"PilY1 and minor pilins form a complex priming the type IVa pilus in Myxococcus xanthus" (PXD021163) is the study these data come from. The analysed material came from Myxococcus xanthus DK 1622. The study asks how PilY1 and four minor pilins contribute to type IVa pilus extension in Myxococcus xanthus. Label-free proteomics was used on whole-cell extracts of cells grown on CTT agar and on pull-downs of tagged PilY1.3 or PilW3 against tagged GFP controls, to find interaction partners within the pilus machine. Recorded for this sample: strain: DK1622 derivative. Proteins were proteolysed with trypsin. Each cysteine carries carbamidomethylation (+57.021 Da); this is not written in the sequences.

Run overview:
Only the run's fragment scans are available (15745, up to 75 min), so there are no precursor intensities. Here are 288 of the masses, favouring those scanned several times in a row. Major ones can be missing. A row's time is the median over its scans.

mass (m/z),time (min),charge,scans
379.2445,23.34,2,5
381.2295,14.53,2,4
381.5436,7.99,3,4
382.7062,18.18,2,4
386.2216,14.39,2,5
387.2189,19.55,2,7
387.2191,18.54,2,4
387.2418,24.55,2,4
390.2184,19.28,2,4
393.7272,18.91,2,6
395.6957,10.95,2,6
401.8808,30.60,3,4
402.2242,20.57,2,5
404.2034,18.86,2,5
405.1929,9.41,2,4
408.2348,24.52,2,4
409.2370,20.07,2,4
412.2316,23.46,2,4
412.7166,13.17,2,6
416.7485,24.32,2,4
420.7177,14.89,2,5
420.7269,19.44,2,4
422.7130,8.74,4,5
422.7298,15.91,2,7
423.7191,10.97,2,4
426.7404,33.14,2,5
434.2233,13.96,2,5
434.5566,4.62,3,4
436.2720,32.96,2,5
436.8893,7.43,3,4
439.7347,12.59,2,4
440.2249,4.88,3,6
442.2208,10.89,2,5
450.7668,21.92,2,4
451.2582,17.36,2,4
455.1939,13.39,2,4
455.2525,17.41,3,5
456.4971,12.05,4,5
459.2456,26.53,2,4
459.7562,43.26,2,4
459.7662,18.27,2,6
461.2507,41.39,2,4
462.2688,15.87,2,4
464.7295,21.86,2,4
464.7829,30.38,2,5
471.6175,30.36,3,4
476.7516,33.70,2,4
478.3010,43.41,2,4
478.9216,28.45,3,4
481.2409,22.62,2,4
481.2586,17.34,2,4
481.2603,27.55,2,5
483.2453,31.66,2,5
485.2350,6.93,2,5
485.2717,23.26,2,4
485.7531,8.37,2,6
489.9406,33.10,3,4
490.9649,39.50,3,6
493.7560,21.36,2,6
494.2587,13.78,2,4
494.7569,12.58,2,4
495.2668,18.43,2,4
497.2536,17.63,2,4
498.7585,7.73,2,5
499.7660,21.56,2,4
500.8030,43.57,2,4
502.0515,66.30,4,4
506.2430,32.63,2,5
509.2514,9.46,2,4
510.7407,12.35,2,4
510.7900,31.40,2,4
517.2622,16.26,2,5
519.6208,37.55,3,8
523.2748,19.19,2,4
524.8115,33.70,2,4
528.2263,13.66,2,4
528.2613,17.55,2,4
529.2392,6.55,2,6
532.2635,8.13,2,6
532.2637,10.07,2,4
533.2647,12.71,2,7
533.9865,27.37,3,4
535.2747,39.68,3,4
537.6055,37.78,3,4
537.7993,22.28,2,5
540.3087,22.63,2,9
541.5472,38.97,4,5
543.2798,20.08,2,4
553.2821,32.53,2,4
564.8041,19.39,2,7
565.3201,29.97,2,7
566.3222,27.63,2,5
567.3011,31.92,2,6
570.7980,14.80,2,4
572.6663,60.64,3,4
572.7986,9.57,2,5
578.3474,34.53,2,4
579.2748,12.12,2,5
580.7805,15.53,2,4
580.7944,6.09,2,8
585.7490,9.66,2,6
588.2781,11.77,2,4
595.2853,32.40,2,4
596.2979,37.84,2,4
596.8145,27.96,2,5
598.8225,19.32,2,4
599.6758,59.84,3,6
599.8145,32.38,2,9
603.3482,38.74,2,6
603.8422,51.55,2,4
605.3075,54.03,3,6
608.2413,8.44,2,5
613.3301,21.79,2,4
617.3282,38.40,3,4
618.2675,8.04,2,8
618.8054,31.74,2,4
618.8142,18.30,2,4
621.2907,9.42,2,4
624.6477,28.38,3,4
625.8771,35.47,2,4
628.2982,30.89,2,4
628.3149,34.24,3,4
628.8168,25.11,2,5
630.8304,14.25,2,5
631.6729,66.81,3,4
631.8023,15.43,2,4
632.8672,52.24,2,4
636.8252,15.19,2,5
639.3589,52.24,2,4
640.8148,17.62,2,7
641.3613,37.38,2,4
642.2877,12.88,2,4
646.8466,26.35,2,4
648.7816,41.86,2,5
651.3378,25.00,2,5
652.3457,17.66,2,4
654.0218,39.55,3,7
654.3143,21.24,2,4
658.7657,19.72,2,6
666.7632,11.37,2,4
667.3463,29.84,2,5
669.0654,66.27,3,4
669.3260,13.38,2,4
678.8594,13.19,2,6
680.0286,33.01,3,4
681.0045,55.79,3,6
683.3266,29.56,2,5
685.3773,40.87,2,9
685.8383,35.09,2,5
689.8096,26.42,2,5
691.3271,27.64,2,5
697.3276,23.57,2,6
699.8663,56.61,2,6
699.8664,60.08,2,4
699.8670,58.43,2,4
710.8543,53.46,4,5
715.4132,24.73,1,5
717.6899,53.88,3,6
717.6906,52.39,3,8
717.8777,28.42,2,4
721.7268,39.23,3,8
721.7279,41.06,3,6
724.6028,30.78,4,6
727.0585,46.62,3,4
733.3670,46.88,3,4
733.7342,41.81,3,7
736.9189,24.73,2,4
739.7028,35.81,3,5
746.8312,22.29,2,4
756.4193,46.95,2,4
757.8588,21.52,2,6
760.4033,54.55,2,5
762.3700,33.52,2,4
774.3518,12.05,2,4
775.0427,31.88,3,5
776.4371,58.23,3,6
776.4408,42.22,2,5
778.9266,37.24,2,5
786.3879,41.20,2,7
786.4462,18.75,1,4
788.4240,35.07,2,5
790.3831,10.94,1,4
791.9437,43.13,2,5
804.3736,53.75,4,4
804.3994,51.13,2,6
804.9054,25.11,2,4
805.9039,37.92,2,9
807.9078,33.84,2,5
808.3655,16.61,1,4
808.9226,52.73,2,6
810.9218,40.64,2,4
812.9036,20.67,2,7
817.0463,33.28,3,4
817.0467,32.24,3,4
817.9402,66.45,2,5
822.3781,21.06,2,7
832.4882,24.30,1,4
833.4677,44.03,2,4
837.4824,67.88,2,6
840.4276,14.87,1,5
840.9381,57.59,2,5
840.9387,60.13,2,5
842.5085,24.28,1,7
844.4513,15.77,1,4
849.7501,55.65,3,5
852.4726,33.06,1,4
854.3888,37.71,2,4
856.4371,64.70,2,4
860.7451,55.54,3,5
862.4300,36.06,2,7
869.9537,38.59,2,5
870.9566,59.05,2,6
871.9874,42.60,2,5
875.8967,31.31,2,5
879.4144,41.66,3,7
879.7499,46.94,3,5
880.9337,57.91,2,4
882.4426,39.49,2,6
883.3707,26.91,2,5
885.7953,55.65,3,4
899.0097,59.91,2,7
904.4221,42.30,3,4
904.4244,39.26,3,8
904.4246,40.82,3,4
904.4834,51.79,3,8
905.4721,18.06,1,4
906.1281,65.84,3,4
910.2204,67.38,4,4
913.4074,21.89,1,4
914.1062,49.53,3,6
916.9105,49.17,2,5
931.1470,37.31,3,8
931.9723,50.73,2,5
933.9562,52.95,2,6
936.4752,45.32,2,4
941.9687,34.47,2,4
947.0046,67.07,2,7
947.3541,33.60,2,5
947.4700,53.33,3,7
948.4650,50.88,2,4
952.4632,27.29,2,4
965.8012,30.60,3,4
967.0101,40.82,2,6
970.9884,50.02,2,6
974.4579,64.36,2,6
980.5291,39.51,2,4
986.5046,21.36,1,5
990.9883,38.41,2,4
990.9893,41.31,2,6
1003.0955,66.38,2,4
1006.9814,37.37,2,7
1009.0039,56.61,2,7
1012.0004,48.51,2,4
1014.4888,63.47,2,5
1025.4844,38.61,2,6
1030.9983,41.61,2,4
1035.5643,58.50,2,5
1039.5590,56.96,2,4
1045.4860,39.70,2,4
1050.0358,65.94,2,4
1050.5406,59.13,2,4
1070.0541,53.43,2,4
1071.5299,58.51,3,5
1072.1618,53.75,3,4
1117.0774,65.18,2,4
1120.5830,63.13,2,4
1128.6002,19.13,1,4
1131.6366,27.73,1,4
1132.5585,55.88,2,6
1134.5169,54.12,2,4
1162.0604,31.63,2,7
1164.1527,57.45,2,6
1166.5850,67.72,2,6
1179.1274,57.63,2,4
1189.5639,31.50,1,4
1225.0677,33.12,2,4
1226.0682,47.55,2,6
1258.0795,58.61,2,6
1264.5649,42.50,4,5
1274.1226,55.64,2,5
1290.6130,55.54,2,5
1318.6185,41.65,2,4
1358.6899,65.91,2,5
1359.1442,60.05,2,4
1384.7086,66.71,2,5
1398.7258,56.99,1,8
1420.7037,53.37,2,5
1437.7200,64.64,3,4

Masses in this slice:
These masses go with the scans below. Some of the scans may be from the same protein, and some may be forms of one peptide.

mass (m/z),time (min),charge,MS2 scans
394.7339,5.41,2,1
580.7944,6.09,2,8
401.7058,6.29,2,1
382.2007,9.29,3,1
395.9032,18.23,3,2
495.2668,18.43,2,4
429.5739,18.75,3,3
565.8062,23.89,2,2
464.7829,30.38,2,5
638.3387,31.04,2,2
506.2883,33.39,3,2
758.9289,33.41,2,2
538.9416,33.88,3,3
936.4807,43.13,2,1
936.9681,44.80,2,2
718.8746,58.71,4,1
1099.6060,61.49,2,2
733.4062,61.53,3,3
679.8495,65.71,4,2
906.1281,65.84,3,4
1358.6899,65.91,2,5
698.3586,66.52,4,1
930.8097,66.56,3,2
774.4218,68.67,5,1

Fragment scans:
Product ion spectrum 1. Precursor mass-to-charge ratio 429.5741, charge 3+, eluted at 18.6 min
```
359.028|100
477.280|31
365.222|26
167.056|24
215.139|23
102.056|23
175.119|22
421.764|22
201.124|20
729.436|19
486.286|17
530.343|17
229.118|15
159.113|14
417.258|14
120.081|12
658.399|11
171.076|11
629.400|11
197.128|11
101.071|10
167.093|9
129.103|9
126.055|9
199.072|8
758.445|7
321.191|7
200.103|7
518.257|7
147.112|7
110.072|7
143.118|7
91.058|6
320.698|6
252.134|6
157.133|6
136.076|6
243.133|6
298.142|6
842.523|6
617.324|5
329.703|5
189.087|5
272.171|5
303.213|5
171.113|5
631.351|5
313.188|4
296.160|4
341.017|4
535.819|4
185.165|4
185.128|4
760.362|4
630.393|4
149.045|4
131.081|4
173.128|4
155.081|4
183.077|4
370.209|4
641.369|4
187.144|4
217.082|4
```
Matched peaks:
mz,ion
175.119,y1
303.213,y2
417.258,y3
530.343,y4
658.399,y5
329.703,y5^2+
729.436,y6
365.222,y6^2+
842.523,y7
421.764,y7^2+
486.286,y8^2+
535.819,y9^2+
217.082,b2
641.369,y5-17
321.191,y5-17^2+
477.280,y8-18^2+
199.072,b2-18
298.142,b3-18
102.056,a1
189.087,a2
313.188,LAQ internal
101.071,imm(Q)
Peptide: ESVELAQINKR
How sure: 0.99
Source protein: Outer membrane efflux protein domain protein (MXAN_6487, Q1CYB4)

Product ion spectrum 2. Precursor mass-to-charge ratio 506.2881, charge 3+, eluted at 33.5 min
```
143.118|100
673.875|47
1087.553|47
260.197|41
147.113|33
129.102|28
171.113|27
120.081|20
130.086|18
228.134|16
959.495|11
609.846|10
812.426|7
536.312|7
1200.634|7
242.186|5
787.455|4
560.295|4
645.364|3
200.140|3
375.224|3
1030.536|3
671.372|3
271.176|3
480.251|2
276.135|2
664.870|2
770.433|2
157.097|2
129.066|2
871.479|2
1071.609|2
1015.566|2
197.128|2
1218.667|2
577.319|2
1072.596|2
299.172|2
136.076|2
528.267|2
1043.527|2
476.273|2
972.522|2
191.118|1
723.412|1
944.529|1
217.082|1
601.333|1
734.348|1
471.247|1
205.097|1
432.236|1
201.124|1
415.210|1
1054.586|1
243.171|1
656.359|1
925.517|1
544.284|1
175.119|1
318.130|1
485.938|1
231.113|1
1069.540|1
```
Matched peaks:
mz,ion
147.113,y1
260.197,y2
375.224,y3
476.273,y4
577.319,y5
787.455,y7
1071.609,y10
536.312,y10^2+
609.846,y11^2+
645.364,y12^2+
673.875,y13^2+
723.412,y14^2+
171.113,b2
228.134,b3
299.172,b4
129.102,y1-18
130.086,y1-17
242.186,y2-18
243.171,y2-17
560.295,y5-17
770.433,y7-17
1054.586,y10-17
601.333,y11-17^2+
664.870,y13-18^2+
143.118,a2
200.140,a3
271.176,a4
129.066,GA internal
157.097,VG internal
205.097,FG internal
217.082,TD internal
276.135,GAF internal
318.130,TTD internal
432.236,FGAR internal
528.267,PLTTD internal
120.081,imm(F)
Peptide: AVGAFGARPLTTDLK
How sure: 0.99
Source protein: Outer membrane efflux protein domain protein (MXAN_6487, Q1CYB4)

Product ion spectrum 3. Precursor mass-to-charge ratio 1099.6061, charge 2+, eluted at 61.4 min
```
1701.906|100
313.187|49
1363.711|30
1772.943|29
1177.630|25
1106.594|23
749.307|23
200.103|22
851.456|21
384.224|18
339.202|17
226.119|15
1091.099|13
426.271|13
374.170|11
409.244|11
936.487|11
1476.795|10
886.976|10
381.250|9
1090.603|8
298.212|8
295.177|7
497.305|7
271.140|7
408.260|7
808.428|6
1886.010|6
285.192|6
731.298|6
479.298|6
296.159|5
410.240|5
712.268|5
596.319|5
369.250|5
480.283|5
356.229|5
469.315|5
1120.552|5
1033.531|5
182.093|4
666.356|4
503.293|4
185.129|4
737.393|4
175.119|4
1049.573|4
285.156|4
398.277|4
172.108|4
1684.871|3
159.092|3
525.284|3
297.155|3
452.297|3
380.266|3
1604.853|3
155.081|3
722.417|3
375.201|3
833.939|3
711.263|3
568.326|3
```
Matched peaks:
mz,ion
175.119,y1
375.201,y3
503.293,y4
666.356,y5
737.393,y6
808.428,y7
936.487,y8
1049.573,y9
1106.594,y10
1177.630,y11
1363.711,y12
1476.795,y13
1604.853,y14
1701.906,y15
851.456,y15^2+
1772.943,y16
886.976,y16^2+
200.103,b2
313.187,b3
426.271,b4
497.305,b5
722.417,b7
1684.871,y15-17
182.093,b2-18
295.177,b3-18
296.159,b3-17
408.260,b4-18
409.244,b4-17
479.298,b5-18
480.283,b5-17
172.108,a2
285.192,a3
398.277,a4
469.315,a5
1090.603,p-18^2+
1091.099,p-17^2+
185.129,AL internal
226.119,PQ internal
271.140,QAA internal
297.155,APQ internal
298.212,ALI internal
339.202,PQL internal
369.250,ALIA internal
384.224,IQAA internal
410.240,IAPQ internal
525.284,PQLW internal
596.319,PQLWA internal
159.092,imm(W)
Peptide: QALIAPQLWAGIQAAYKAER
How sure: 0.50
Also possible: QAIIAPQLWAGIQAAYKAER (0.50)
I/L variants: identical fragment masses.
Source protein: Outer membrane efflux protein domain protein (MXAN_6487, Q1CYB4)

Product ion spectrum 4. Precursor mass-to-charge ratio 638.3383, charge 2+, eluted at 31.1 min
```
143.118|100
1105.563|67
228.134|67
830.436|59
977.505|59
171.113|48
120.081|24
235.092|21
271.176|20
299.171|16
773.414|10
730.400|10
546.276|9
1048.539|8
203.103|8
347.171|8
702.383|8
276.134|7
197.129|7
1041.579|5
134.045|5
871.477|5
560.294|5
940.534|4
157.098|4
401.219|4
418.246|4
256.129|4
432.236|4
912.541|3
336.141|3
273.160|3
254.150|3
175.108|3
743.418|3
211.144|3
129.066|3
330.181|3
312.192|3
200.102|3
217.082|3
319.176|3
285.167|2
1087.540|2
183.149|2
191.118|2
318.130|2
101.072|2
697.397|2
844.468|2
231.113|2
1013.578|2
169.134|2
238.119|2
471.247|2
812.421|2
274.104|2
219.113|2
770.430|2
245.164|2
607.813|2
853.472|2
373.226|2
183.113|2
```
Against scan 2, the neutral mass is about 241.18 Da lighter. Shared peaks include that scan's b2, b3 and b4. Shifted by that mass: scan 2's y3 to 134.045 (y1 here), y4 to 235.092 (y2 here), y5 to 336.141 (y3 here), y7 to 546.276 (y5 here), y10 to 830.436 (y8 here).
Matched peaks:
mz,ion
134.045,y1
235.092,y2
336.141,y3
546.276,y5
702.383,y6
773.414,y7
830.436,y8
977.505,y9
1048.539,y10
1105.563,y11
171.113,b2
228.134,b3
299.171,b4
730.400,b8
940.534,b10
1041.579,b11
217.082,y2-18
318.130,y3-18
812.421,y8-18
143.118,a2
271.176,a4
912.541,a10
101.072,GA-28 internal
129.066,GA internal
157.098,VG internal
175.108,TT-28 internal
183.149,PL-28 internal
191.118,AF-28 internal
203.103,TT internal
211.144,PL internal
219.113,AF internal
276.134,GAF internal
285.167,GAR internal
312.192,PLT internal
347.171,AFGA internal
432.236,FGAR internal
120.081,imm(F)
Peptide: AVGAFGARPLTTD
How sure: 0.99
Source protein: Outer membrane efflux protein domain protein (MXAN_6487, Q1CYB4)

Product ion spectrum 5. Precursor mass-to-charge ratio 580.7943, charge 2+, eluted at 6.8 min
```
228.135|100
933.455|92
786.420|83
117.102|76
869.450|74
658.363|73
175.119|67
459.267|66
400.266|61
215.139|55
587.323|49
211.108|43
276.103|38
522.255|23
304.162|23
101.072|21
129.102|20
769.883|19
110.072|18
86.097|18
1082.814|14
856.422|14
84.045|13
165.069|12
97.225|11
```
Matched peaks:
mz,ion
175.119,y1
459.267,y4
587.323,y5
658.363,y6
786.420,y7
933.455,y8
228.135,b2
211.108,b2-17
276.103,QM[Oxidation] internal
84.045,imm(Q-17)
101.072,imm(Q)
Peptide: VQM[Oxidation]QAQGQVR
How sure: 0.99
Source protein: Outer membrane efflux protein domain protein (MXAN_6487, Q1CYB4)

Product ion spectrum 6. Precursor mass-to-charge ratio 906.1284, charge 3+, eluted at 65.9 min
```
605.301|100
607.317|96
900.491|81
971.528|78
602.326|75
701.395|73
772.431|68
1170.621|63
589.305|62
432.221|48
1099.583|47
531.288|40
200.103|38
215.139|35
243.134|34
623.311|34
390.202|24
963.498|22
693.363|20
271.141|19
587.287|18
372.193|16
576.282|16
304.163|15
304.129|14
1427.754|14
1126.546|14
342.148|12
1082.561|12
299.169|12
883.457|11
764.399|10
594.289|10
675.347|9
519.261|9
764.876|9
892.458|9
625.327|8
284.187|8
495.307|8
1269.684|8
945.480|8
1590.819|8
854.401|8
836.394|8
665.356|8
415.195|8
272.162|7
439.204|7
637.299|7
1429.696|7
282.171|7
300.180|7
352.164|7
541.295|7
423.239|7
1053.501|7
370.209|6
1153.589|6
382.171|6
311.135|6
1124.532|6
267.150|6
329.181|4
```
Matched peaks:
mz,ion
304.163,y2
432.221,y3
531.288,y4
602.326,y5
701.395,y6
772.431,y7
900.491,y8
971.528,y9
1099.583,y10
1170.621,y11
1269.684,y12
1427.754,y14
1590.819,y15
243.134,b2
390.202,b3
594.289,b5
693.363,b6
764.399,b7
892.458,b8
963.498,b9
1126.546,b10
415.195,y3-17
883.457,y8-17
1082.561,y10-17
541.295,y10-18^2+
1153.589,y11-17
372.193,b3-18
519.261,b4-18
576.282,b5-18
675.347,b6-18
945.480,b9-18
1429.696,b13-18
215.139,a2
200.103,AQ internal
271.141,AQA internal
272.162,TVA internal
299.169,VAQ internal
329.181,GTVA internal
352.164,FFG internal
370.209,VAQA internal
Peptide: EIFFGVAQAYYGTVAQAQAVAVQER
How sure: 0.99
Source protein: Outer membrane efflux protein domain protein (MXAN_6487, Q1CYB4)

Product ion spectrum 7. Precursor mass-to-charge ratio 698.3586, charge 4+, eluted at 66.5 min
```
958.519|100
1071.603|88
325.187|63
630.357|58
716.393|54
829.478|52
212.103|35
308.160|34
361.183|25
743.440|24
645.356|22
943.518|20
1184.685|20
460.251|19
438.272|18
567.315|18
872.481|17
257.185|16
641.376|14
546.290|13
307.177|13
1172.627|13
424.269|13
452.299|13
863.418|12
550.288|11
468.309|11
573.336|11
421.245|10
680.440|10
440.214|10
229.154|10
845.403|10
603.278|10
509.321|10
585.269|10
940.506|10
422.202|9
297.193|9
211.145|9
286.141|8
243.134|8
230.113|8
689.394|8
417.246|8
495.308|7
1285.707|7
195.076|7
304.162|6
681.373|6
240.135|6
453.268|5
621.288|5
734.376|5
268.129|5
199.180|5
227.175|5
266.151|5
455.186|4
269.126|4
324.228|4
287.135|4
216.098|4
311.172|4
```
Matched peaks:
mz,ion
304.162,y2
361.183,y3
460.251,y4
573.336,y5
630.357,y6
743.440,y7
872.481,y8
943.518,y9
1172.627,y11
1285.707,y12
286.141,b3
621.288,b6
734.376,b7
863.418,b8
287.135,y2-17
268.129,b3-18
440.214,b5-18
603.278,b6-18
845.403,b8-18
Peptide: EGVATYLEVADANTALTQAEIGLVGER
How sure: 0.99
Source protein: Outer membrane efflux protein domain protein (MXAN_6487, Q1CYB4)
Likely interfering peptide: NPLLEIAVELER (2+, m/z 698.39): b2 212.103, b3 325.187, y3 417.246, b4 438.272, y4 546.290, b5 567.315, y5 645.356, y6 716.393, y7 829.478, y8 958.519, y9 1071.603, y10 1184.685

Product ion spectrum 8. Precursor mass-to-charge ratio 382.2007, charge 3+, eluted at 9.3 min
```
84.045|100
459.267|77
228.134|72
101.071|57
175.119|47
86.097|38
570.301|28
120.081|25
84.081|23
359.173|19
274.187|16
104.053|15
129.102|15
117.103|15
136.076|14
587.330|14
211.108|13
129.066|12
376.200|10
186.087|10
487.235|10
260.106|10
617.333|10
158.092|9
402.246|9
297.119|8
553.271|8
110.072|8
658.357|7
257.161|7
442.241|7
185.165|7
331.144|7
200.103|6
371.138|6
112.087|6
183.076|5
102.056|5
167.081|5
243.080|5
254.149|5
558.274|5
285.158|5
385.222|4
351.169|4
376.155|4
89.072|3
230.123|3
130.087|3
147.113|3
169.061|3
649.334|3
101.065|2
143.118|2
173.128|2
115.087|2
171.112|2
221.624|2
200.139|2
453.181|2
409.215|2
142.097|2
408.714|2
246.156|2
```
Against scan 5, this peptide measures about 15.99 Da lighter. The peaks in common include that scan's b2, y1, y4, y5 and y6.
Matched peaks:
mz,ion
175.119,y1
274.187,y2
402.246,y3
459.267,y4
587.330,y5
658.357,y6
228.134,b2
359.173,b3
487.235,b4
558.274,b5
158.092,y1-17
257.161,y2-17
385.222,y3-17
442.241,y4-17
221.624,y4-17^2+
570.301,y5-17
211.108,b2-17
200.139,a2
376.200,p-18^3+
186.087,QG internal
200.103,QA internal
260.106,QM internal
285.158,GQV internal
331.144,MQA internal
84.045,imm(Q-17)
101.071,imm(Q)
104.053,imm(M)
112.087,imm(R-17)
Peptide: VQMQAQGQVR
How sure: 0.99
Source protein: Outer membrane efflux protein domain protein (MXAN_6487, Q1CYB4)

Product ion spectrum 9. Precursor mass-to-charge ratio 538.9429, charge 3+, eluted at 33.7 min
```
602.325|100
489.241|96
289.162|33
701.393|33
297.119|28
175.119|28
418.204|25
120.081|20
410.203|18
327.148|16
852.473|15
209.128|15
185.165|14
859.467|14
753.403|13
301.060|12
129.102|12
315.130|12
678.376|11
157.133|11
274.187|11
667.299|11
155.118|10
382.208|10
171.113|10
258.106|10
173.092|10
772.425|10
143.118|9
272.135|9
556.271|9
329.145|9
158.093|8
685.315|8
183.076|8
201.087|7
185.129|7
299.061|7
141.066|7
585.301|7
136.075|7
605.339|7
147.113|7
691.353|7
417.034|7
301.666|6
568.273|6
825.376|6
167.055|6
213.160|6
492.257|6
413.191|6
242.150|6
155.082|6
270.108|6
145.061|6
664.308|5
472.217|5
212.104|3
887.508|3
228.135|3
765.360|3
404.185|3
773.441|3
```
Matched peaks:
mz,ion
175.119,y1
289.162,y2
418.204,y3
489.241,y4
602.325,y5
301.666,y5^2+
701.393,y6
772.425,y7
859.467,y8
201.087,b2
315.130,b3
556.271,b5
685.315,b6
158.093,y1-17
272.135,y2-17
472.217,y4-17
585.301,y5-17
183.076,b2-18
297.119,b3-18
410.203,b4-18
667.299,b6-18
825.376,b8-18
173.092,a2
143.118,AV-28 internal
157.133,IA-28 internal
171.113,AV internal
185.129,IA internal
185.165,VI-28 internal
213.160,VI internal
228.135,NL internal
242.150,LQ internal
258.106,QE internal
329.145,QEA internal
Peptide: EANLQEASAVIAENR
How sure: 0.99
Source protein: Outer membrane efflux protein domain protein (MXAN_6487, Q1CYB4)

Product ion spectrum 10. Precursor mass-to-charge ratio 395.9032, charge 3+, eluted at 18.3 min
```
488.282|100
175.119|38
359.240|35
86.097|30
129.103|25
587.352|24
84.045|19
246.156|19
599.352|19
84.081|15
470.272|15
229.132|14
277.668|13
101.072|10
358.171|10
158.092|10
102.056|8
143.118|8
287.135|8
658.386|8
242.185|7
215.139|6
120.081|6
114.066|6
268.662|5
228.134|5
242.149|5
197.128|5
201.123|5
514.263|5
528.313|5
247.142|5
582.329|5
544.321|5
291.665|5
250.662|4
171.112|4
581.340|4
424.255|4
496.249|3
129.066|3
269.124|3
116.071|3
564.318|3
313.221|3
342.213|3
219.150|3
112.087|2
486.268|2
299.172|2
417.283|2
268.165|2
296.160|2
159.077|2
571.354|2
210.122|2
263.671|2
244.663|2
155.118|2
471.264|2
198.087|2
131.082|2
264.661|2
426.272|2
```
Matched peaks:
mz,ion
175.119,y1
246.156,y2
359.240,y3
488.282,y4
587.352,y5
658.386,y6
242.185,b2
313.221,b3
528.313,b5
264.661,b5^2+
599.352,b6
158.092,y1-17
229.132,y2-17
342.213,y3-17
470.272,y4-18
581.340,b6-18
582.329,b6-17
291.665,b6-17^2+
571.354,a6
131.082,AS-28 internal
143.118,AV-28 internal
159.077,AS internal
171.112,AV internal
269.124,ASQ-18 internal
287.135,ASQ internal
299.172,QAV internal
358.171,ASQA internal
84.045,imm(E-18)
84.081,imm(K-17)
86.097,imm(L/I)
101.072,imm(Q)
102.056,imm(E)
112.087,imm(R-17)
Peptide: LKASQAVELAR
How sure: 0.98
Source protein: Outer membrane efflux protein domain protein (MXAN_6487, Q1CYB4)

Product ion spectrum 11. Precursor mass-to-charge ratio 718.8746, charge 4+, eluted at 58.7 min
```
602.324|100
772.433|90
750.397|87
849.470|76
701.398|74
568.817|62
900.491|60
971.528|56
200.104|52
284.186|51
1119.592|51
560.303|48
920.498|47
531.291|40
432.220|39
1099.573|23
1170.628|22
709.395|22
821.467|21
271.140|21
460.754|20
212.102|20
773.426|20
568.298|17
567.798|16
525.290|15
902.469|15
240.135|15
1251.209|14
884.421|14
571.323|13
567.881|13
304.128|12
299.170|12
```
Against scan 6, the neutral mass is about 156.11 Da heavier. Shared peaks include that scan's y4, y5, y6, y7, y8, y9, y10 and y11. Moved by the same mass: scan 6's b5 to 750.397 (b6 here), b6 to 849.470 (b7 here), b7 to 920.498 (b8 here), b9 to 1119.592 (b10 here).
Matched peaks:
mz,ion
432.220,y3
531.291,y4
602.324,y5
701.398,y6
772.433,y7
900.491,y8
971.528,y9
1099.573,y10
1170.628,y11
750.397,b6
849.470,b7
920.498,b8
460.754,b8^2+
1119.592,b10
560.303,b10^2+
821.467,a7
200.104,AQ internal
271.140,AQA internal
299.170,VAQ internal
Peptide: REIFFGVAQAYYGTVAQAQAVAVQER
How sure: 0.99
Source protein: Outer membrane efflux protein domain protein (MXAN_6487, Q1CYB4)

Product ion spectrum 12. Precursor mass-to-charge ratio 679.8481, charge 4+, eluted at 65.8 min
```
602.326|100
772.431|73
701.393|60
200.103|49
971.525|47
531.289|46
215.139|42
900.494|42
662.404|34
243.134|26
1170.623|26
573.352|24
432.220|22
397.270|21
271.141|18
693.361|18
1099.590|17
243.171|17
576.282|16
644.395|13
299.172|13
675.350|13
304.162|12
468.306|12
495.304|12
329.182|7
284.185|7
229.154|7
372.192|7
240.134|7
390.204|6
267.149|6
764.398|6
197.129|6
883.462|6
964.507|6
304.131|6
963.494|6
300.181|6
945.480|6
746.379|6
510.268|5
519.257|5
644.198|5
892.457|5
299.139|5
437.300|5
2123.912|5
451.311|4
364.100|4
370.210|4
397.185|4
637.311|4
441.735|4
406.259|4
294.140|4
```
Same neutral mass as scan 6, at another charge and at about the same time. The peaks in common include scan 6's y4, y5, y6, y7, y8, y9, y10 and y11.
Matched peaks:
mz,ion
304.162,y2
432.220,y3
531.289,y4
602.326,y5
701.393,y6
772.431,y7
900.494,y8
971.525,y9
1099.590,y10
1170.623,y11
243.134,b2
390.204,b3
693.361,b6
764.398,b7
892.457,b8
963.494,b9
883.462,y8-17
372.192,b3-18
519.257,b4-18
576.282,b5-18
945.480,b9-18
215.139,a2
675.350,p-18^4+
200.103,AQ internal
271.141,AQA internal
299.172,VAQ internal
329.182,GTVA internal
370.210,VAQA internal
Peptide: EIFFGVAQAYYGTVAQAQAVAVQER
How sure: 0.99
Source protein: Outer membrane efflux protein domain protein (MXAN_6487, Q1CYB4)

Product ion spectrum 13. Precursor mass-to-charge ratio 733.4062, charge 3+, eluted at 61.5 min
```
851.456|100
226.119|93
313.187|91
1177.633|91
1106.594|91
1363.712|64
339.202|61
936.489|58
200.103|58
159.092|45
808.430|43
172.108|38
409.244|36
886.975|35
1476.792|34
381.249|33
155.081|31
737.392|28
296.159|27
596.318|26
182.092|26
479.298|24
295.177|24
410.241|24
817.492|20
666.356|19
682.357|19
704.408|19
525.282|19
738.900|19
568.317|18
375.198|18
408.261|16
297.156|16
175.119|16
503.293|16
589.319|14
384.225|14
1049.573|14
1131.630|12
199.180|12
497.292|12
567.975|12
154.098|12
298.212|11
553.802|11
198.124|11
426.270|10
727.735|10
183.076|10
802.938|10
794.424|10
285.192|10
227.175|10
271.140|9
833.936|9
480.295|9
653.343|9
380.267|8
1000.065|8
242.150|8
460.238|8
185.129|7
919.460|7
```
Matched peaks:
mz,ion
175.119,y1
375.198,y3
503.293,y4
666.356,y5
737.392,y6
808.430,y7
936.489,y8
1049.573,y9
1106.594,y10
553.802,y10^2+
1177.633,y11
589.319,y11^2+
1363.712,y12
682.357,y12^2+
1476.792,y13
738.900,y13^2+
851.456,y15^2+
886.975,y16^2+
1000.065,y18^2+
200.103,b2
313.187,b3
426.270,b4
919.460,y8-17
460.238,y8-17^2+
794.424,y14-17^2+
182.092,b2-18
183.076,b2-17
295.177,b3-18
296.159,b3-17
408.261,b4-18
409.244,b4-17
479.298,b5-18
704.408,b7-18
817.492,b8-18
1131.630,b11-18
172.108,a2
285.192,a3
727.735,p-17^3+
185.129,AL internal
198.124,PQ-28 internal
199.180,LI-28 internal
226.119,PQ internal
227.175,LI internal
242.150,QL internal
271.140,QAA internal
297.156,APQ internal
298.212,ALI internal
339.202,PQL internal
384.225,IQAA internal
410.241,IAPQ internal
525.282,PQLW internal
596.318,PQLWA internal
653.343,PQLWAG internal
159.092,imm(W)
Peptide: QALIAPQLWAGIQAAYKAER
How sure: 0.50
Also possible: QAIIAPQLWAGIQAAYKAER (0.50)
I/L variants: identical fragment masses.
Source protein: Outer membrane efflux protein domain protein (MXAN_6487, Q1CYB4)

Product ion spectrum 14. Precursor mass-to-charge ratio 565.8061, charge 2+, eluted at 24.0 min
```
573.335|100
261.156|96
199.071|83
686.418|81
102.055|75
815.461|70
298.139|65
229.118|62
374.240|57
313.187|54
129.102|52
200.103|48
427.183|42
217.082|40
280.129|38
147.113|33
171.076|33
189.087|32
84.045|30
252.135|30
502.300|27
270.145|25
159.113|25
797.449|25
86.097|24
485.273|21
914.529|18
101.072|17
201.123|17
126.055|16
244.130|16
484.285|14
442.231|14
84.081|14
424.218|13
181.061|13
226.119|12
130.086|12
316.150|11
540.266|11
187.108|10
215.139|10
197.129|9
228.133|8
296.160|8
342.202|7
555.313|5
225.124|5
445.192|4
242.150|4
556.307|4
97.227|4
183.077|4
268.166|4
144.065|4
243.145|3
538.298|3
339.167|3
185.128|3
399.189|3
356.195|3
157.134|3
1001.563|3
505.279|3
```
Compared with scan 1, the neutral mass is about 156.10 Da lighter. The peaks in common include scan 1's b2. Shifted by that mass: scan 1's y2 to 147.113 (y1 here), y3 to 261.156 (y2 here), y4 to 374.240 (y3 here), y5 to 502.300 (y4 here), y6 to 573.335 (y5 here).
Matched peaks:
mz,ion
147.113,y1
261.156,y2
374.240,y3
502.300,y4
573.335,y5
686.418,y6
815.461,y7
914.529,y8
1001.563,y9
217.082,b2
316.150,b3
445.192,b4
129.102,y1-18
130.086,y1-17
243.145,y2-18
244.130,y2-17
484.285,y4-18
485.273,y4-17
556.307,y5-17
797.449,y7-18
199.071,b2-18
298.139,b3-18
427.183,b4-18
540.266,b5-18
102.055,a1
189.087,a2
157.134,LA-28 internal
159.113,SV-28 internal
185.128,LA internal
187.108,SV internal
200.103,AQ internal
201.123,VE-28 internal
228.133,IN internal
229.118,VE internal
242.150,QI internal
313.187,LAQ internal
342.202,VEL internal
356.195,QIN internal
442.231,ELAQ internal
84.045,imm(E-18)
84.081,imm(K-17)
86.097,imm(L/I)
101.072,imm(Q)
Peptide: ESVELAQINK
How sure: 0.99
Source protein: Outer membrane efflux protein domain protein (MXAN_6487, Q1CYB4)

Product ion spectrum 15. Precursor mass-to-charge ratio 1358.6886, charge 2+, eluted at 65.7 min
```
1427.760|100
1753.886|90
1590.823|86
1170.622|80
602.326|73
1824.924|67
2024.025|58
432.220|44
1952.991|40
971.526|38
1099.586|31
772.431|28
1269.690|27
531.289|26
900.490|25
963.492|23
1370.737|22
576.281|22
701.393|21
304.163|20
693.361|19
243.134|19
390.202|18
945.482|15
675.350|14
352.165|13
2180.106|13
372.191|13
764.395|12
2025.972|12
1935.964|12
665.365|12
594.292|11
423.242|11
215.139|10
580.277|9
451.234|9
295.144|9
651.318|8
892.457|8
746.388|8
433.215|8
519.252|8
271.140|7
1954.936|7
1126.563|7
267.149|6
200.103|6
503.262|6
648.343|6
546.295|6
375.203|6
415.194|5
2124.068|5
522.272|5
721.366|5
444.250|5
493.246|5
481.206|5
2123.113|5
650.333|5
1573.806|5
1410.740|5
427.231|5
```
The same neutral mass as scan 12, at another charge and at about the same time. Recurring here: scan 12's y4, y5, y6, y7, y8, y9, y10 and y11.
Matched peaks:
mz,ion
304.163,y2
432.220,y3
531.289,y4
602.326,y5
701.393,y6
772.431,y7
900.490,y8
971.526,y9
1099.586,y10
1170.622,y11
1269.690,y12
1370.737,y13
1427.760,y14
1590.823,y15
1753.886,y16
1824.924,y17
1952.991,y18
2024.025,y19
2180.106,y21
243.134,b2
390.202,b3
594.292,b5
693.361,b6
764.395,b7
892.457,b8
963.492,b9
1126.563,b10
415.194,y3-17
1410.740,y14-17
1573.806,y15-17
1935.964,y18-17
372.191,b3-18
576.281,b5-18
675.350,b6-18
746.388,b7-18
945.482,b9-18
215.139,a2
665.365,a6
200.103,AQ internal
267.149,FF-28 internal
271.140,AQA internal
295.144,FF internal
352.165,FFG internal
375.203,FGVA internal
451.234,FFGV internal
Peptide: EIFFGVAQAYYGTVAQAQAVAVQER
How sure: 0.99
Source protein: Outer membrane efflux protein domain protein (MXAN_6487, Q1CYB4)

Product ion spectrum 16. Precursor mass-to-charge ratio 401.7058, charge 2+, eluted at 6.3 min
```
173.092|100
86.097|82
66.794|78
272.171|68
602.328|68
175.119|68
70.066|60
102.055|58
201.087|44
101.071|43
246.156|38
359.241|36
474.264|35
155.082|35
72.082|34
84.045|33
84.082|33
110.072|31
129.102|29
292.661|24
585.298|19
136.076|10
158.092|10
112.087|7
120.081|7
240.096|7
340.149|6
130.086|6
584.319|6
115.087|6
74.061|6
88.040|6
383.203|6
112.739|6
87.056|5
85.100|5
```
Matched peaks:
mz,ion
175.119,y1
246.156,y2
359.241,y3
474.264,y4
602.328,y5
201.087,b2
158.092,y1-17
584.319,y5-18
585.298,y5-17
292.661,y5-18^2+
173.092,a2
84.045,imm(E-18)
86.097,imm(L/I)
88.040,imm(D)
101.071,imm(Q)
102.055,imm(E)
112.087,imm(R-17)
Peptide: AEQDLAR
How sure: 0.99
Source protein: Outer membrane efflux protein domain protein (MXAN_6487, Q1CYB4)

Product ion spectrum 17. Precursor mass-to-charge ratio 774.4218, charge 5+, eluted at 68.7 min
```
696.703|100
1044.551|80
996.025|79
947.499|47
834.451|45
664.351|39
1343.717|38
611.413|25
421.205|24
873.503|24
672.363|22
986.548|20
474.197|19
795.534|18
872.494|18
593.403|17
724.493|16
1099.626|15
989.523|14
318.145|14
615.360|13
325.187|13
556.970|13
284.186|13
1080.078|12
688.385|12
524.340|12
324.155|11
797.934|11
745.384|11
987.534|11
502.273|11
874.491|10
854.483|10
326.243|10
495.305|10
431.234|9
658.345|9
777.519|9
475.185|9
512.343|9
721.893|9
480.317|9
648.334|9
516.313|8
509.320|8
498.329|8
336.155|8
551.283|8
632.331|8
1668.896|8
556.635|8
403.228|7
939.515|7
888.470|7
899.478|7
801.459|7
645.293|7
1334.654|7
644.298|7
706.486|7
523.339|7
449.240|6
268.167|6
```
Matched peaks:
mz,ion
403.228,y3
516.313,y4
888.470,y8
989.523,y9
1343.717,y12
672.363,y12^2+
721.893,y13^2+
834.451,y15^2+
556.635,y15^3+
947.499,y17^2+
996.025,y18^2+
664.351,y18^3+
1044.551,y19^2+
696.703,y19^3+
1080.078,y20^2+
326.243,b3
498.329,b5
611.413,b6
724.493,b7
795.534,b8
480.317,b5-18
593.403,b6-18
706.486,b7-18
777.519,b8-18
268.167,VAP internal
324.155,PPE internal
325.187,PQV internal
421.205,PPPE internal
474.197,PNFD internal
551.283,PEPQV internal
648.334,PPEPQV internal
556.970,y15^3+ isotope
Peptide: LVLATLLALDNPNFDVAPPPEPQVPEKTDTGVLVER
How sure: 0.90
Source protein: Outer membrane efflux protein domain protein (MXAN_6487, Q1CYB4)

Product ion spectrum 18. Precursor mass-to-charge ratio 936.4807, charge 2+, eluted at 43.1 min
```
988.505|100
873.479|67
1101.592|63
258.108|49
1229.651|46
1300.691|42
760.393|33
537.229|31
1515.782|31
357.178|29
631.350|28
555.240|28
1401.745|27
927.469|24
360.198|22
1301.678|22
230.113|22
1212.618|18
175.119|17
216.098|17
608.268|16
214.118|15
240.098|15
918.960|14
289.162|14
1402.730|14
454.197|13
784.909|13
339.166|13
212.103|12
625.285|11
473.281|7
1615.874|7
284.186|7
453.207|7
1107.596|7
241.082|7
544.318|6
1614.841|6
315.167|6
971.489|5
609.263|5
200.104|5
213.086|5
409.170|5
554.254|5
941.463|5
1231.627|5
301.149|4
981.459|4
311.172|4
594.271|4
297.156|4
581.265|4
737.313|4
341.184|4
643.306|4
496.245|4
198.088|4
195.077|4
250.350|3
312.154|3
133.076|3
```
Matched peaks:
mz,ion
175.119,y1
289.162,y2
360.198,y3
473.281,y4
544.318,y5
631.350,y6
760.393,y7
873.479,y8
988.505,y9
1101.592,y10
1229.651,y11
1300.691,y12
1401.745,y13
1515.782,y14
1614.841,y15
258.108,b2
357.178,b3
643.306,b6
971.489,y9-17
1212.618,y11-17
240.098,b2-18
241.082,b2-17
339.166,b3-18
453.207,b4-18
454.197,b4-17
554.254,b5-18
555.240,b5-17
625.285,b6-18
981.459,b9-18
230.113,a2
927.469,p-18^2+
198.088,NT-18 internal
200.104,AQ internal
214.118,VN internal
216.098,NT internal
297.156,VNT-18 internal
301.149,TAQ internal
315.167,VNT internal
Peptide: QEVNTAQLDLESALANR
How sure: 0.99
Source protein: Outer membrane efflux protein domain protein (MXAN_6487, Q1CYB4)

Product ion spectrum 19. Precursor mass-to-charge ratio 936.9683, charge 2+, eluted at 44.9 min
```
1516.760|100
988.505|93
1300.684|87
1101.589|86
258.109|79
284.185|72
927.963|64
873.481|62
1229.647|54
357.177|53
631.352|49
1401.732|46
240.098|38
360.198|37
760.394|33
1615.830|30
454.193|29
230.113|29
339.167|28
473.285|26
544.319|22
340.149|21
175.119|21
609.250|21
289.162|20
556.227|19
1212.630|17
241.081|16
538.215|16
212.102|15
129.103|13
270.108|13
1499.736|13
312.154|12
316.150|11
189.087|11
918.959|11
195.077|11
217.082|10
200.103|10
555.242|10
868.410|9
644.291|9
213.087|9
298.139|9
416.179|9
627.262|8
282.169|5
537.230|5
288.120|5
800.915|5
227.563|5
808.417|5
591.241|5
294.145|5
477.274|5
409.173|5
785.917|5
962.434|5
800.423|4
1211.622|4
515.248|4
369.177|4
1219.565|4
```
Against scan 18, this peptide measures about 0.98 Da heavier. Shared peaks include scan 18's y6, y7, y8, y9, y10, y11, y12 and y13. Shifted by that mass: scan 18's b6 to 644.291, y14 to 1516.760, y15 to 1615.830.
Matched peaks:
mz,ion
175.119,y1
289.162,y2
360.198,y3
473.285,y4
544.319,y5
631.352,y6
760.394,y7
873.481,y8
988.505,y9
1101.589,y10
1229.647,y11
1300.684,y12
1401.732,y13
1516.760,y14
1615.830,y15
808.417,y15^2+
258.109,b2
357.177,b3
644.291,b6
1212.630,y11-17
1499.736,y14-17
240.098,b2-18
241.081,b2-17
339.167,b3-18
340.149,b3-17
454.193,b4-18
555.242,b5-18
556.227,b5-17
627.262,b6-17
868.410,b8-17
230.113,a2
927.963,p-18^2+
189.087,N[Deamidated]T-28 internal
200.103,AQ internal
217.082,N[Deamidated]T internal
270.108,N[Deamidated]TA-18 internal
288.120,N[Deamidated]TA internal
298.139,VN[Deamidated]T-18 internal
316.150,VN[Deamidated]T internal
416.179,N[Deamidated]TAQ internal
Peptide: QEVN[Deamidated]TAQLDLESALANR
How sure: 0.99
Source protein: Outer membrane efflux protein domain protein (MXAN_6487, Q1CYB4)

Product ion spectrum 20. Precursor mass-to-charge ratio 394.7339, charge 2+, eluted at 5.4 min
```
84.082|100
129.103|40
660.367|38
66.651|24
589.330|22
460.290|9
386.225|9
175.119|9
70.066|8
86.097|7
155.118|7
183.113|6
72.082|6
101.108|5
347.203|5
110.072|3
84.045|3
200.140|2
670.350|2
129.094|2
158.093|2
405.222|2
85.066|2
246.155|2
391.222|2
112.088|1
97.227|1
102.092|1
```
Matched peaks:
mz,ion
175.119,y1
246.155,y2
347.203,y3
460.290,y4
589.330,y5
660.367,y6
200.140,b2
158.093,y1-17
183.113,b2-17
101.108,a1
386.225,p-17^2+
84.045,imm(E-18)
84.082,imm(K-17)
86.097,imm(L/I)
112.088,imm(R-17)
Peptide: KAELTAR
How sure: 0.99
Source protein: Outer membrane efflux protein domain protein (MXAN_6487, Q1CYB4)

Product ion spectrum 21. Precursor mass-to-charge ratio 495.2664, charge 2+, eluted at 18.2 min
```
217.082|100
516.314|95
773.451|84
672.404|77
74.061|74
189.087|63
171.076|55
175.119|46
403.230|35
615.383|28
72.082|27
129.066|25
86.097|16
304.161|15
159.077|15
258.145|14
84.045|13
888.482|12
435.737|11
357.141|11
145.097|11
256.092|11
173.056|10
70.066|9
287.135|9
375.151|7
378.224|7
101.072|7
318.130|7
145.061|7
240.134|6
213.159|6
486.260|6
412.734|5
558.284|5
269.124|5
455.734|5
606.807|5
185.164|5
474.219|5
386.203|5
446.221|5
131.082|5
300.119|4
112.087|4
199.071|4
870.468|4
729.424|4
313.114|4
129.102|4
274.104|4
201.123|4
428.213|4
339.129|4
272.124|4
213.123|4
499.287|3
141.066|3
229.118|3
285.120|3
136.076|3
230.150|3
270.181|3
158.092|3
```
Against scan 17, the neutral mass is about 2878.55 Da lighter. The peaks in common include scan 17's y3, y4 and y8.
Matched peaks:
mz,ion
175.119,y1
304.161,y2
403.230,y3
516.314,y4
615.383,y5
672.404,y6
773.451,y7
888.482,y8
217.082,b2
318.130,b3
375.151,b4
474.219,b5
158.092,y1-17
287.135,y2-17
386.203,y3-17
499.287,y4-17
378.224,y7-18^2+
870.468,y8-18
435.737,y8-18^2+
199.071,b2-18
300.119,b3-18
357.141,b4-18
74.061,a1
189.087,a2
446.221,a5
486.260,p-18^2+
131.082,TG-28 internal
141.066,TG-18 internal
159.077,TG internal
185.164,VL-28 internal
201.123,VE-28 internal
213.159,VL internal
229.118,VE internal
240.134,TGV-18 internal
256.092,DTG-18 internal
258.145,TGV internal
270.181,GVL internal
274.104,DTG internal
72.082,imm(V)
84.045,imm(E-18)
86.097,imm(L/I)
112.087,imm(R-17)
Peptide: TDTGVLVER
How sure: 0.99
Source protein: Outer membrane efflux protein domain protein (MXAN_6487, Q1CYB4)

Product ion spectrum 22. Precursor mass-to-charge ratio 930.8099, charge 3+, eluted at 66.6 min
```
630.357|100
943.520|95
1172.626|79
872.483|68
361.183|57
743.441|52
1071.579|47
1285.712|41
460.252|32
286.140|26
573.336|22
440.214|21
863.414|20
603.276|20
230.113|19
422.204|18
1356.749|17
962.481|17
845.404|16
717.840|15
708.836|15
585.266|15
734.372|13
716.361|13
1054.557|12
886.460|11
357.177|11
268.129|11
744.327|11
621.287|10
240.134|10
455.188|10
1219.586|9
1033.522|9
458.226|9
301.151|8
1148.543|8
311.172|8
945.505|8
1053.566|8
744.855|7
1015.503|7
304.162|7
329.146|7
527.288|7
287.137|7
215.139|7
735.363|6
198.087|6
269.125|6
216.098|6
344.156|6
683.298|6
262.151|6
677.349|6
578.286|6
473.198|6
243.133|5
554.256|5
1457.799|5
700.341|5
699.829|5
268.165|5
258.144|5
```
Same neutral mass as scan 7, at another charge and at about the same time. Shared peaks include scan 7's y4, y5, y6, y7, y8, y9, y11 and y12.
Matched peaks:
mz,ion
304.162,y2
361.183,y3
460.252,y4
573.336,y5
630.357,y6
743.441,y7
872.483,y8
943.520,y9
1071.579,y10
1172.626,y11
1285.712,y12
1356.749,y13
1457.799,y14
286.140,b3
357.177,b4
458.226,b5
621.287,b6
734.372,b7
863.414,b8
962.481,b9
1033.522,b10
1148.543,b11
1219.586,b12
287.137,y2-17
344.156,y3-17
1053.566,y10-18
1054.557,y10-17
527.288,y10-18^2+
268.129,b3-18
440.214,b5-18
603.276,b6-18
716.361,b7-18
845.404,b8-18
1015.503,b10-18
258.144,a3
198.087,NT-18 internal
215.139,LT internal
216.098,NT internal
230.113,TQ internal
243.133,LE internal
301.151,TQA internal
329.146,QAE internal
Peptide: EGVATYLEVADANTALTQAEIGLVGER
How sure: 0.99
Source protein: Outer membrane efflux protein domain protein (MXAN_6487, Q1CYB4)

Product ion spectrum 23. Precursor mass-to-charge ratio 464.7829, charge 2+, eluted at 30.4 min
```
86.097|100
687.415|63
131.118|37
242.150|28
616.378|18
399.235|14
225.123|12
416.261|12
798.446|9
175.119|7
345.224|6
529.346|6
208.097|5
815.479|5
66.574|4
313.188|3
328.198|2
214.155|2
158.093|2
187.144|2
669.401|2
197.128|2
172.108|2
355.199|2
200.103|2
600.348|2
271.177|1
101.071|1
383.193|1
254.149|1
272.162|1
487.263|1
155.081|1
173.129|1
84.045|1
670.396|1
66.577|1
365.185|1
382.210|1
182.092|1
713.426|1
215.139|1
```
Matched peaks:
mz,ion
175.119,y1
345.224,y3
416.261,y4
529.346,y5
616.378,y6
687.415,y7
815.479,y8
242.150,b2
313.188,b3
158.093,y1-17
271.177,y2-17
328.198,y3-17
399.235,y4-17
669.401,y7-18
798.446,y8-17
225.123,b2-17
382.210,b4-18
383.193,b4-17
214.155,a2
172.108,QA-28 internal
200.103,QA internal
254.149,ASL-18 internal
272.162,ASL internal
84.045,imm(Q-17)
86.097,imm(L/I)
101.071,imm(Q)
Peptide: LQASLAGLR
How sure: 0.99
Source protein: Outer membrane efflux protein domain protein (MXAN_6487, Q1CYB4)

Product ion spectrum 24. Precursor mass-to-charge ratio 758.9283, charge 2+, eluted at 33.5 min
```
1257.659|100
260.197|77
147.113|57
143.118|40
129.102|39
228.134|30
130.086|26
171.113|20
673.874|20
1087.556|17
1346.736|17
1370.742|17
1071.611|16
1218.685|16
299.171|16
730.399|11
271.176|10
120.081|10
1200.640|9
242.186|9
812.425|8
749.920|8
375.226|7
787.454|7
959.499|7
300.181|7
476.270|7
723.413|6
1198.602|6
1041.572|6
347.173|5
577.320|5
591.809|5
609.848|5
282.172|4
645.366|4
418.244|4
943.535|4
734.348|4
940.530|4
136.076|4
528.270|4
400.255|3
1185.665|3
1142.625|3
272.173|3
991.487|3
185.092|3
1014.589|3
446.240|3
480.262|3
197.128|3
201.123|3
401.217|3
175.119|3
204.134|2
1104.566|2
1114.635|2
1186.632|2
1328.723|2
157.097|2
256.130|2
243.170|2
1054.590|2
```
The same neutral mass as scan 2, at another charge and at about the same time. The peaks in common include scan 2's y4, y5, y7, y10, y11^2+, y12^2+, y13^2+ and y14^2+.
Matched peaks:
mz,ion
147.113,y1
260.197,y2
375.226,y3
476.270,y4
577.320,y5
787.454,y7
1014.589,y9
1071.611,y10
1218.685,y11
609.848,y11^2+
645.366,y12^2+
1346.736,y13
673.874,y13^2+
723.413,y14^2+
171.113,b2
228.134,b3
299.171,b4
446.240,b5
730.399,b8
940.530,b10
1041.572,b11
1142.625,b12
1257.659,b13
1370.742,b14
129.102,y1-18
130.086,y1-17
242.186,y2-18
243.170,y2-17
1054.590,y10-17
1328.723,y13-18
143.118,a2
271.176,a4
418.244,a5
1114.635,a12
749.920,p-18^2+
157.097,VG internal
347.173,AFGA internal
528.270,PLTTD internal
120.081,imm(F)
Peptide: AVGAFGARPLTTDLK
How sure: 0.99
Source protein: Outer membrane efflux protein domain protein (MXAN_6487, Q1CYB4)

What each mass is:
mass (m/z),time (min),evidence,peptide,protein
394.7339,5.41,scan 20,KAELTAR,Outer membrane efflux protein domain protein (Q1CYB4)
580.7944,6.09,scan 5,VQM[Oxidation]QAQGQVR,Outer membrane efflux protein domain protein (Q1CYB4)
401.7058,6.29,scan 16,AEQDLAR,Outer membrane efflux protein domain protein (Q1CYB4)
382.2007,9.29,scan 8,VQMQAQGQVR,Outer membrane efflux protein domain protein (Q1CYB4)
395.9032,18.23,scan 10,LKASQAVELAR,Outer membrane efflux protein domain protein (Q1CYB4)
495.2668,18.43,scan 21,TDTGVLVER,Outer membrane efflux protein domain protein (Q1CYB4)
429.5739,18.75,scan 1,ESVELAQINKR,Outer membrane efflux protein domain protein (Q1CYB4)
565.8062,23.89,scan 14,ESVELAQINK,Outer membrane efflux protein domain protein (Q1CYB4)
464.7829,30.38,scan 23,LQASLAGLR,Outer membrane efflux protein domain protein (Q1CYB4)
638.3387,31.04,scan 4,AVGAFGARPLTTD,Outer membrane efflux protein domain protein (Q1CYB4)
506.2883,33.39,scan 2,AVGAFGARPLTTDLK,Outer membrane efflux protein domain protein (Q1CYB4)
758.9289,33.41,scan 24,AVGAFGARPLTTDLK,Outer membrane efflux protein domain protein (Q1CYB4)
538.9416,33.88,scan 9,EANLQEASAVIAENR,Outer membrane efflux protein domain protein (Q1CYB4)
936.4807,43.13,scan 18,QEVNTAQLDLESALANR,Outer membrane efflux protein domain protein (Q1CYB4)
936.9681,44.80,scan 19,QEVN[Deamidated]TAQLDLESALANR,Outer membrane efflux protein domain protein (Q1CYB4)
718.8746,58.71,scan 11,REIFFGVAQAYYGTVAQAQAVAVQER,Outer membrane efflux protein domain protein (Q1CYB4)
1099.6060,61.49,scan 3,QALIAPQLWAGIQAAYKAER (I or L uncertain),Outer membrane efflux protein domain protein (Q1CYB4)
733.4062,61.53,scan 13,QALIAPQLWAGIQAAYKAER (I or L uncertain),Outer membrane efflux protein domain protein (Q1CYB4)
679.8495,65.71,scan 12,EIFFGVAQAYYGTVAQAQAVAVQER,Outer membrane efflux protein domain protein (Q1CYB4)
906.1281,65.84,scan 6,EIFFGVAQAYYGTVAQAQAVAVQER,Outer membrane efflux protein domain protein (Q1CYB4)
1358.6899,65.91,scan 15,EIFFGVAQAYYGTVAQAQAVAVQER,Outer membrane efflux protein domain protein (Q1CYB4)
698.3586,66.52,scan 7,EGVATYLEVADANTALTQAEIGLVGER,Outer membrane efflux protein domain protein (Q1CYB4)
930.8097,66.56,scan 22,EGVATYLEVADANTALTQAEIGLVGER,Outer membrane efflux protein domain protein (Q1CYB4)
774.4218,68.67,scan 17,LVLATLLALDNPNFDVAPPPEPQVPEKTDTGVLVER,Outer membrane efflux protein domain protein (Q1CYB4)

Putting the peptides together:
- Scans 1, 2, 3, 4, 5, 6, 7, 8, 9, 10, 11, 12, 13, 14, 15, 16, 17, 18, 19, 20, 21, 22, 23 and 24: 17 peptides of Outer membrane efflux protein domain protein (MXAN_6487, Q1CYB4). These scans cover residues 93-122, 133-158, 187-193, 210-245, 258-268, 316-330, 335-369, 381-416 and 420-434 of its 467 residues.